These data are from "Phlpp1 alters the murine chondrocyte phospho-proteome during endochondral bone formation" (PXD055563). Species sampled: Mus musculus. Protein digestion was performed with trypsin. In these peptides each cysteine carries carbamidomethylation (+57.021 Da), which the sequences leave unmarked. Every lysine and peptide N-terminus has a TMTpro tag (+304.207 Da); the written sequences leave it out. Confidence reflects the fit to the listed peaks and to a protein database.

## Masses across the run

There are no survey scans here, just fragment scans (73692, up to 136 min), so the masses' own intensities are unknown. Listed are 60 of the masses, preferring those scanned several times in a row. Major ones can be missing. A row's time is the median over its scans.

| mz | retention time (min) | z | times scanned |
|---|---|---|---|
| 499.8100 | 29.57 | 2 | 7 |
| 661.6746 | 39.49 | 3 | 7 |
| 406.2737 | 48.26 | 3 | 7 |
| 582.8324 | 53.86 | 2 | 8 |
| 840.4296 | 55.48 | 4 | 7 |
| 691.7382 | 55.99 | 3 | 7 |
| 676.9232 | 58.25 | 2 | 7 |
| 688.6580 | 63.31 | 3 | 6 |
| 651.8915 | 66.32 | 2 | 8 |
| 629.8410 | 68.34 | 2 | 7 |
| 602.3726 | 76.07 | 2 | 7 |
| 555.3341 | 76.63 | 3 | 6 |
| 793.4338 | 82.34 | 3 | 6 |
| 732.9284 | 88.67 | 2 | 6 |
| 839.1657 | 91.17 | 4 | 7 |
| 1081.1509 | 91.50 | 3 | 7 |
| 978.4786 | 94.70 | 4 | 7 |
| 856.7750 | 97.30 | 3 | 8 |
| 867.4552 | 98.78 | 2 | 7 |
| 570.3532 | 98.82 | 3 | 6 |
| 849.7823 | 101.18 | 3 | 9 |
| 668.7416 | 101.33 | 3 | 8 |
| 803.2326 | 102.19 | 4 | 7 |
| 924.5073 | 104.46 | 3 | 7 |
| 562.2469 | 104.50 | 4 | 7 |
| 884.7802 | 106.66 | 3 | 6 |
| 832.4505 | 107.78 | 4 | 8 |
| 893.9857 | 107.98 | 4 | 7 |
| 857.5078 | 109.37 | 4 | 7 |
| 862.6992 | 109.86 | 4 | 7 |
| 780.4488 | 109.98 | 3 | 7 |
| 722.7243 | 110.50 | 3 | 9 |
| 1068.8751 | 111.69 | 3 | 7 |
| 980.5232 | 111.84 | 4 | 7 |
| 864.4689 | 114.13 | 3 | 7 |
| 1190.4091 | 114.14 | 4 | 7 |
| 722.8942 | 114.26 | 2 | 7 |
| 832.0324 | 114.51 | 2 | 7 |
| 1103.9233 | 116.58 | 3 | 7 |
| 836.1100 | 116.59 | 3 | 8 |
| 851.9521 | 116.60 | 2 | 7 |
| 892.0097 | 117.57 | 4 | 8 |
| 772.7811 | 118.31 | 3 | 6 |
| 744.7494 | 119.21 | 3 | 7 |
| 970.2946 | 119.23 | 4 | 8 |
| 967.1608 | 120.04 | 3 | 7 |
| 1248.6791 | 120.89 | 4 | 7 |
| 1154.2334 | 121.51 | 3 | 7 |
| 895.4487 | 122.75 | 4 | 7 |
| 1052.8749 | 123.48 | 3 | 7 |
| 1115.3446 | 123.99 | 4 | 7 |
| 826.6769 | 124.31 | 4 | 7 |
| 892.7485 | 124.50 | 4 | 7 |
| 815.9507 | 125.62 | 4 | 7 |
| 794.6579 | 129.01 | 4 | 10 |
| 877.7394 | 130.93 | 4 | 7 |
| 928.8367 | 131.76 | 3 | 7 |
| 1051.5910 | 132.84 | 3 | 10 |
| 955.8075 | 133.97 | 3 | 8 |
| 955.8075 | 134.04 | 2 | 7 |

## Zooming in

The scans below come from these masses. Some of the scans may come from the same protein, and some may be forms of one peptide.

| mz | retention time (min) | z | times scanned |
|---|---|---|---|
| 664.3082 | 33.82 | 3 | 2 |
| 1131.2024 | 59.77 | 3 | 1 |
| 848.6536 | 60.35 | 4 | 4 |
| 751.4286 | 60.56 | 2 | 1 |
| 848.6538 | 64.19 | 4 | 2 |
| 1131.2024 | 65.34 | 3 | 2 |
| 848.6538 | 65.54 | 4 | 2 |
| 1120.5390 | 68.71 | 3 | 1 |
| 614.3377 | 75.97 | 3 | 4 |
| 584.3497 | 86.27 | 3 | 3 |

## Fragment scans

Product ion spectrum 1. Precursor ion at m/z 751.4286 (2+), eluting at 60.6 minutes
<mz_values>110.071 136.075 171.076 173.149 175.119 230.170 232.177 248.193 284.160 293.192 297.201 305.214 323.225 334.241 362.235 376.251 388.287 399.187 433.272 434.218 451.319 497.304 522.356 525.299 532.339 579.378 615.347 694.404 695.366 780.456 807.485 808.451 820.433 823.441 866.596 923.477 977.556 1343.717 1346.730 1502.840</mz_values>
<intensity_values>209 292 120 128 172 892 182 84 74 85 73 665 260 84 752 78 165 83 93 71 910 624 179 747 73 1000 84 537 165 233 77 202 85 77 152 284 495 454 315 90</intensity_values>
Peptide candidates:
  GYP[+15.9949]GLDGAK [75%]
What each peak is: 451.319 y1, 522.356 y2, 579.378 y3, 694.404 y4, 807.485 y5, 977.556 y7, 362.235 b1, 525.299 b2, 695.366 b4, 808.451 b5, 923.477 b6, 334.241 a1, 497.304 a2, 780.456 a5, 171.076 int P[+15.9949]G, 284.160 int P[+15.9949]GL, 399.187 int P[+15.9949]GLD, 136.075 immonium Y, 305.214 whole tag

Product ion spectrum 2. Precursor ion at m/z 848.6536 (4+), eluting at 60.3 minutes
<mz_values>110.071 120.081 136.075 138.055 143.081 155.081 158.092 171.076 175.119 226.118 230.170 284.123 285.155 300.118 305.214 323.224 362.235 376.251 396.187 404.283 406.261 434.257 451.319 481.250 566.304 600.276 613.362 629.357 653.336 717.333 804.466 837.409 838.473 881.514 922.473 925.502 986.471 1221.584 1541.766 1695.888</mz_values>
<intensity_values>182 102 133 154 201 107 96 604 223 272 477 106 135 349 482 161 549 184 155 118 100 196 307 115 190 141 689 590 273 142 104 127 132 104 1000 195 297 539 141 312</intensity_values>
Peptide candidates:
  GPP[+15.9949]GPAGAP[+15.9949]GPQGFQGNPGEP[+15.9949]GEP[+15.9949]GVSGPM[+15.9949]GPR [15%]
  GPPGPAGAP[+15.9949]GPQGFQGNP[+15.9949]GEP[+15.9949]GEP[+15.9949]GVSGPM[+15.9949]GPR [15%]
The site of the modification is ambiguous.
What each peak is, taking the likeliest candidate: 175.119 y1, 717.333 y7, 986.471 y10, 362.235 b1, 629.357 b4, 925.502 b8, 158.092 y1-NH3, 566.304 y6-CH4SO, 653.336 y7-CH4SO, 922.473 y10-CH4SO, 1221.584 y13-CH4SO, 226.118 int GPA, 284.123 int PGE, 300.118 int GEP[+15.9949], 396.187 int P[+15.9949]GPQ, 600.276 int P[+15.9949]GPQGF, 120.081 immonium F, 305.214 whole tag

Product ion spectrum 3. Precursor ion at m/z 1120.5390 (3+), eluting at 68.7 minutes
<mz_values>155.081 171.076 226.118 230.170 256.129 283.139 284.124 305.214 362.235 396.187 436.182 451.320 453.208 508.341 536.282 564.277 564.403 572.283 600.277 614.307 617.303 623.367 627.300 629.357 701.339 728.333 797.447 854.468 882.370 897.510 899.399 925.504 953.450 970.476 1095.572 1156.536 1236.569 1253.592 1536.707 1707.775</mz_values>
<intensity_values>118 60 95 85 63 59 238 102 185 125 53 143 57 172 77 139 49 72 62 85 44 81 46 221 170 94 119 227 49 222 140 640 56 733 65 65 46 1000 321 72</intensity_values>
Peptide candidates:
  GPP[+15.9949]GPAGAP[+15.9949]GPQGFQGNPGEPGEP[+15.9949]GVSGPMGPR [35%]
What each peak is: 614.307 y6, 701.339 y7, 970.476 y10, 1156.536 y12, 1253.592 y13, 627.300 y13^2+, 1536.707 y16, 1707.775 y18, 362.235 b1, 629.357 b4, 797.447 b6, 854.468 b7, 925.504 b8, 1095.572 b10, 953.450 y10-NH3, 1236.569 y13-NH3, 897.510 a8, 155.081 int GP, 171.076 int P[+15.9949]G, 226.118 int PQ, 283.139 int GPQ, 284.124 int PGE, 396.187 int P[+15.9949]GPQ, 453.208 int P[+15.9949]GPQG, 600.277 int P[+15.9949]GPQGF, 305.214 whole tag

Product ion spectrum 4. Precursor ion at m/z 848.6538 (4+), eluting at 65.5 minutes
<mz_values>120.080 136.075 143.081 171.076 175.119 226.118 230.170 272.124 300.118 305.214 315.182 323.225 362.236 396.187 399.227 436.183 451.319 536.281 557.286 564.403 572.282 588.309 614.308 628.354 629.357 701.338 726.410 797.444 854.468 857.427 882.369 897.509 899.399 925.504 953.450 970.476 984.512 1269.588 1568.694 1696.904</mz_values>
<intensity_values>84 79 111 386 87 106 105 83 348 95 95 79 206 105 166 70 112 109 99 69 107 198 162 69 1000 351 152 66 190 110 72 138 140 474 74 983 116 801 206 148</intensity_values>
Peptide candidates:
  GPP[+15.9949]GPAGAP[+15.9949]GPQGFQGNP[+15.9949]GEP[+15.9949]GEP[+15.9949]GVSGPMGPR [35%]
What each peak is: 175.119 y1, 557.286 y5, 614.308 y6, 701.338 y7, 857.427 y9, 970.476 y10, 1269.588 y13, 1568.694 y16, 362.236 b1, 629.357 b4, 726.410 b5, 797.444 b6, 854.468 b7, 925.504 b8, 953.450 y10-NH3, 897.509 a8, 143.081 int P[+15.9949]G-CO, 171.076 int P[+15.9949]G, 226.118 int PQ, 300.118 int P[+15.9949]GE, 396.187 int P[+15.9949]GPQ, 120.080 immonium F, 305.214 whole tag

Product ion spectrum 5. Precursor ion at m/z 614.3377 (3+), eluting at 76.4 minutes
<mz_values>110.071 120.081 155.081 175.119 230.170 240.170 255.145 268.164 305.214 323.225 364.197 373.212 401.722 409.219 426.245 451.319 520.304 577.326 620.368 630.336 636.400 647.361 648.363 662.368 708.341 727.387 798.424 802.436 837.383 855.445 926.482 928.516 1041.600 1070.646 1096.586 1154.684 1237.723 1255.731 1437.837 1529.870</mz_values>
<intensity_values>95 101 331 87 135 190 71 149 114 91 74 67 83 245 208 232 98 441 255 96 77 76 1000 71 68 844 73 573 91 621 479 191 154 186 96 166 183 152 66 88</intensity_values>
Peptide candidates:
  GSAGAPGIAGAPGFPGPR [99%]
What each peak is: 175.119 y1, 426.245 y4, 630.336 y6, 727.387 y7, 364.197 y7^2+, 798.424 y8, 855.445 y9, 926.482 y10, 1096.586 y12, 520.304 b3, 577.326 b4, 648.363 b5, 802.436 b7, 255.145 y2-NH3, 409.219 y4-NH3, 620.368 a5, 155.081 int PG, 268.164 int PGI, 120.081 immonium F, 305.214 whole tag

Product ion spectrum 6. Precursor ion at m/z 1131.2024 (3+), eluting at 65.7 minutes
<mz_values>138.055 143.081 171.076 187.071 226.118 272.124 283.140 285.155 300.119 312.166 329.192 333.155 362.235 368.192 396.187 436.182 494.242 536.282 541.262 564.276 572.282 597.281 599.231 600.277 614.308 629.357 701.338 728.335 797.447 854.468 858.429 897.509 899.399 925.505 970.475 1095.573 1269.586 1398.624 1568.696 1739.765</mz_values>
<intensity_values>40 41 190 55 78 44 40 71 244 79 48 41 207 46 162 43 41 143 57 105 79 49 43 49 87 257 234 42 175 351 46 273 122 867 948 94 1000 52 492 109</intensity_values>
Peptide candidates:
  GPP[+15.9949]GPAGAP[+15.9949]GPQGFQGNP[+15.9949]GEP[+15.9949]GEP[+15.9949]GVSGPMGPR [35%]
What each peak is: 329.192 y3, 614.308 y6, 701.338 y7, 970.475 y10, 1269.586 y13, 1398.624 y14, 728.335 y15^2+, 1568.696 y16, 1739.765 y18, 362.235 b1, 629.357 b4, 797.447 b6, 854.468 b7, 925.505 b8, 1095.573 b10, 312.166 y3-NH3, 597.281 y6-NH3, 541.262 y11-H2O^2+, 897.509 a8, 143.081 int P[+15.9949]G-CO, 171.076 int P[+15.9949]G, 187.071 int GE, 226.118 int PQ, 283.140 int GPQ, 300.119 int P[+15.9949]GE, 333.155 int QGF, 396.187 int P[+15.9949]GPQ, 599.231 int P[+15.9949]GEP[+15.9949]GE, 600.277 int P[+15.9949]GPQGF

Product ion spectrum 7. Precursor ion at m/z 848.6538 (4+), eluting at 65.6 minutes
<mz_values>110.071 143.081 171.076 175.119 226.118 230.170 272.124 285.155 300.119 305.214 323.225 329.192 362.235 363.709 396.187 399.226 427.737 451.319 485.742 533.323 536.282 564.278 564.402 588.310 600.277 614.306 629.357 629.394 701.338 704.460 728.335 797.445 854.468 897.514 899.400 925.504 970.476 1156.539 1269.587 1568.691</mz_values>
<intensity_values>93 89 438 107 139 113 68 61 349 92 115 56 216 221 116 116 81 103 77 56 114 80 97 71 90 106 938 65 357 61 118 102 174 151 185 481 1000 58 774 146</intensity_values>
Peptide candidates:
  GPP[+15.9949]GPAGAP[+15.9949]GPQGFQGNP[+15.9949]GEP[+15.9949]GEP[+15.9949]GVSGPMGPR [35%]
What each peak is: 175.119 y1, 329.192 y3, 614.306 y6, 701.338 y7, 970.476 y10, 485.742 y10^2+, 1156.539 y12, 1269.587 y13, 728.335 y15^2+, 1568.691 y16, 362.235 b1, 629.357 b4, 797.445 b6, 854.468 b7, 925.504 b8, 897.514 a8, 143.081 int P[+15.9949]G-CO, 171.076 int P[+15.9949]G, 226.118 int PQ, 300.119 int P[+15.9949]GE, 396.187 int P[+15.9949]GPQ, 600.277 int P[+15.9949]GPQGF, 305.214 whole tag

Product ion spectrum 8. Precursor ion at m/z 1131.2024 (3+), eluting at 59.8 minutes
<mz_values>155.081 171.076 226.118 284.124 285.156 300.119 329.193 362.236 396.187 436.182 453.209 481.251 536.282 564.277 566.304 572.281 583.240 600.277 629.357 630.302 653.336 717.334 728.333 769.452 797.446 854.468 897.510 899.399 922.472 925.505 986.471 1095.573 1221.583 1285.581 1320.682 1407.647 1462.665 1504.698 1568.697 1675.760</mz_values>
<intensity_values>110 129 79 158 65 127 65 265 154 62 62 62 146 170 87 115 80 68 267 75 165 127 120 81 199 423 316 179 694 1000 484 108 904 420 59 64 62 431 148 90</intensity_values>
Peptide candidates:
  GPP[+15.9949]GPAGAP[+15.9949]GPQGFQGNPGEP[+15.9949]GEP[+15.9949]GVSGPM[+15.9949]GPR [30%]
  GPP[+15.9949]GPAGAP[+15.9949]GPQGFQGNPGEP[+15.9949]GEP[+15.9949]GVSGP[+15.9949]MGPR [5%]
The site of the modification is ambiguous.
What each peak is, taking the likeliest candidate: 329.193 y3, 630.302 y6, 717.334 y7, 986.471 y10, 1285.581 y13, 1568.697 y16, 362.236 b1, 629.357 b4, 797.446 b6, 854.468 b7, 925.505 b8, 1095.573 b10, 1320.682 b12, 566.304 y6-CH4SO, 653.336 y7-CH4SO, 922.472 y10-CH4SO, 1221.583 y13-CH4SO, 1407.647 y15-CH4SO, 1504.698 y16-CH4SO, 1675.760 y18-CH4SO, 769.452 a6, 897.510 a8, 155.081 int GP, 171.076 int P[+15.9949]G, 226.118 int PQ, 284.124 int PGE, 300.119 int GEP[+15.9949], 396.187 int P[+15.9949]GPQ, 453.209 int P[+15.9949]GPQG, 600.277 int P[+15.9949]GPQGF

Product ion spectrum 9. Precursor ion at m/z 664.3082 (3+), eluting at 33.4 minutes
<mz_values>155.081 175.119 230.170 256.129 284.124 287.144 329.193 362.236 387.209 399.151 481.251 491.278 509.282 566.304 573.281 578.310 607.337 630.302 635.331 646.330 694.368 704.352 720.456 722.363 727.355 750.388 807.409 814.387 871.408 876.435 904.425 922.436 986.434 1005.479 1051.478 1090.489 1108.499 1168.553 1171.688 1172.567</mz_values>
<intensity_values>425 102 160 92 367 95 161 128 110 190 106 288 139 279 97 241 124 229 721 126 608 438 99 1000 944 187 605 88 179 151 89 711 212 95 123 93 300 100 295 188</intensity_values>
Peptide candidates:
  GESGSPGEN[+0.9840]GSPGPM[+15.9949]GPR [75%]
  GESGSPGEN[+0.9840]GSPGP[+15.9949]MGPR [20%]
The site of the modification is ambiguous.
What each peak is, taking the likeliest candidate: 175.119 y1, 329.193 y3, 573.281 y5, 287.144 y5^2+, 630.302 y6, 727.355 y7, 814.387 y8, 871.408 y9, 986.434 y10, 362.236 b1, 491.278 b2, 578.310 b3, 635.331 b4, 722.363 b5, 876.435 b7, 1005.479 b8, 509.282 y5-CH4SO, 566.304 y6-CH4SO, 750.388 y8-CH4SO, 807.409 y9-CH4SO, 922.436 y10-CH4SO, 1051.478 y11-CH4SO, 1108.499 y12-CH4SO, 704.352 b5-H2O, 607.337 a4, 694.368 a5, 155.081 int PG, 284.124 int PGE, 399.151 int PGEN[+0.9840]

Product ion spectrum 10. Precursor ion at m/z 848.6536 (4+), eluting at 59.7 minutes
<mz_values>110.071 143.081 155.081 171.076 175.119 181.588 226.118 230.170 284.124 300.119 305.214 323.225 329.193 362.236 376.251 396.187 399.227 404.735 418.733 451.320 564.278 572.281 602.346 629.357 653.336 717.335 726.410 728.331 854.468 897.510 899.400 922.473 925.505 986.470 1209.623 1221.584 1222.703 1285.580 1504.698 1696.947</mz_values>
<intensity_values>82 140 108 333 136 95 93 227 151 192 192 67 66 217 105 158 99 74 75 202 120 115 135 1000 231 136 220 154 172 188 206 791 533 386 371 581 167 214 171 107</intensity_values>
Peptide candidates:
  GPP[+15.9949]GPAGAP[+15.9949]GPQGFQGNPGEP[+15.9949]GEP[+15.9949]GVSGPM[+15.9949]GPR [15%]
  GPP[+15.9949]GPAGAPGPQGFQGNP[+15.9949]GEP[+15.9949]GEP[+15.9949]GVSGPM[+15.9949]GPR [15%]
The site of the modification is ambiguous.
What each peak is, taking the likeliest candidate: 175.119 y1, 329.193 y3, 717.335 y7, 986.470 y10, 1285.580 y13, 362.236 b1, 629.357 b4, 726.410 b5, 854.468 b7, 925.505 b8, 653.336 y7-CH4SO, 922.473 y10-CH4SO, 1221.584 y13-CH4SO, 1504.698 y16-CH4SO, 897.510 a8, 226.118 int GPA, 284.124 int PGE, 300.119 int GEP[+15.9949], 396.187 int P[+15.9949]GPQ, 305.214 whole tag

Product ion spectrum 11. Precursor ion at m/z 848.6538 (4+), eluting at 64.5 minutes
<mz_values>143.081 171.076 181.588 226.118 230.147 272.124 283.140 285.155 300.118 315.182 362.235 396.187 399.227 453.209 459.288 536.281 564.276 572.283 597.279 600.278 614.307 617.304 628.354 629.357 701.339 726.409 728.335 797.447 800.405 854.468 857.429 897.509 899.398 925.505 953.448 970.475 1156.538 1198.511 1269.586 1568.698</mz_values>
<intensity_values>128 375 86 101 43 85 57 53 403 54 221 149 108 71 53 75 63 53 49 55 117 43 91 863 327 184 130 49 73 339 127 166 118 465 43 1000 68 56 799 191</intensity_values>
Peptide candidates:
  GPP[+15.9949]GPAGAP[+15.9949]GPQGFQGNP[+15.9949]GEP[+15.9949]GEP[+15.9949]GVSGPMGPR [70%]
What each peak is: 614.307 y6, 701.339 y7, 800.405 y8, 857.429 y9, 970.475 y10, 1156.538 y12, 1269.586 y13, 728.335 y15^2+, 1568.698 y16, 362.235 b1, 459.288 b2, 629.357 b4, 726.409 b5, 797.447 b6, 854.468 b7, 925.505 b8, 597.279 y6-NH3, 953.448 y10-NH3, 897.509 a8, 143.081 int P[+15.9949]G-CO, 171.076 int P[+15.9949]G, 226.118 int PQ, 283.140 int GPQ, 300.118 int P[+15.9949]GE, 396.187 int P[+15.9949]GPQ, 453.209 int P[+15.9949]GPQG, 600.278 int P[+15.9949]GPQGF

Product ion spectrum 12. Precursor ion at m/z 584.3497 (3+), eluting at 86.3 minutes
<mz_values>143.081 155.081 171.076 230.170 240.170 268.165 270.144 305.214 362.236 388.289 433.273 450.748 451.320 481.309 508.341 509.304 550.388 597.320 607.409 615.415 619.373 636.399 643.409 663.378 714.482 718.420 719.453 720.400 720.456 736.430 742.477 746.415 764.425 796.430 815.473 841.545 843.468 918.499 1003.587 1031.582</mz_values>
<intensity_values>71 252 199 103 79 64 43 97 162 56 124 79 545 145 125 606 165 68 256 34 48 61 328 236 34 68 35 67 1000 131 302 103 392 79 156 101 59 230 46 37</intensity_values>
Peptide candidates:
  GFPGTPGLP[+15.9949]GVK [90%]
What each peak is: 451.320 y1, 550.388 y2, 607.409 y3, 720.456 y4, 362.236 b1, 509.304 b2, 663.378 b4, 764.425 b5, 918.499 b7, 1031.582 b8, 746.415 b5-H2O, 843.468 b6-H2O, 481.309 a2, 736.430 a5, 1003.587 a8, 143.081 int P[+15.9949]G-CO, 155.081 int PG, 171.076 int P[+15.9949]G, 268.165 int PGL, 270.144 int P[+15.9949]GV, 305.214 whole tag

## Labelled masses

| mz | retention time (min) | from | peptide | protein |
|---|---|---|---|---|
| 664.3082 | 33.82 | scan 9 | GESGSPGEN[+0.9840]GSPGPM[+15.9949]GPR (site uncertain) | Col2a1 |
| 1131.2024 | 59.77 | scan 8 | GPP[+15.9949]GPAGAP[+15.9949]GPQGFQGNPGEP[+15.9949]GEP[+15.9949]GVSGPM[+15.9949]GPR (only a guess) | Col2a1, if the peptide is right |
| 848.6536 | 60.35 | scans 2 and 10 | GPP[+15.9949]GPAGAP[+15.9949]GPQGFQGNPGEP[+15.9949]GEP[+15.9949]GVSGPM[+15.9949]GPR (only a guess) | Col2a1, if the peptide is right |
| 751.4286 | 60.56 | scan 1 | GYP[+15.9949]GLDGAK (uncertain) | Col2a1, if the peptide is right |
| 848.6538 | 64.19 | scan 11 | GPP[+15.9949]GPAGAP[+15.9949]GPQGFQGNP[+15.9949]GEP[+15.9949]GEP[+15.9949]GVSGPMGPR (uncertain) | Col2a1, if the peptide is right |
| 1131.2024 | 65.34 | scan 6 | GPP[+15.9949]GPAGAP[+15.9949]GPQGFQGNP[+15.9949]GEP[+15.9949]GEP[+15.9949]GVSGPMGPR (only a guess) | Col2a1, if the peptide is right |
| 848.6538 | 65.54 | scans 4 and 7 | GPP[+15.9949]GPAGAP[+15.9949]GPQGFQGNP[+15.9949]GEP[+15.9949]GEP[+15.9949]GVSGPMGPR (only a guess) | Col2a1, if the peptide is right |
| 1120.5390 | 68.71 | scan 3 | GPP[+15.9949]GPAGAP[+15.9949]GPQGFQGNPGEPGEP[+15.9949]GVSGPMGPR (only a guess) | Col2a1, if the peptide is right |
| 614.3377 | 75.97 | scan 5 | GSAGAPGIAGAPGFPGPR | Col2a1 |
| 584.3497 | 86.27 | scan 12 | GFPGTPGLP[+15.9949]GVK | Col2a1 |

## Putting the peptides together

- Scans 5, 9 and 12: 3 peptides of Collagen alpha-1(II) chain (Col2a1, P28481). These scans cover residues 276-287, 309-326 and 420-437 of its 1487 residues. Scans 1, 2, 3, 4, 6, 7, 8, 10 and 11 may belong here too.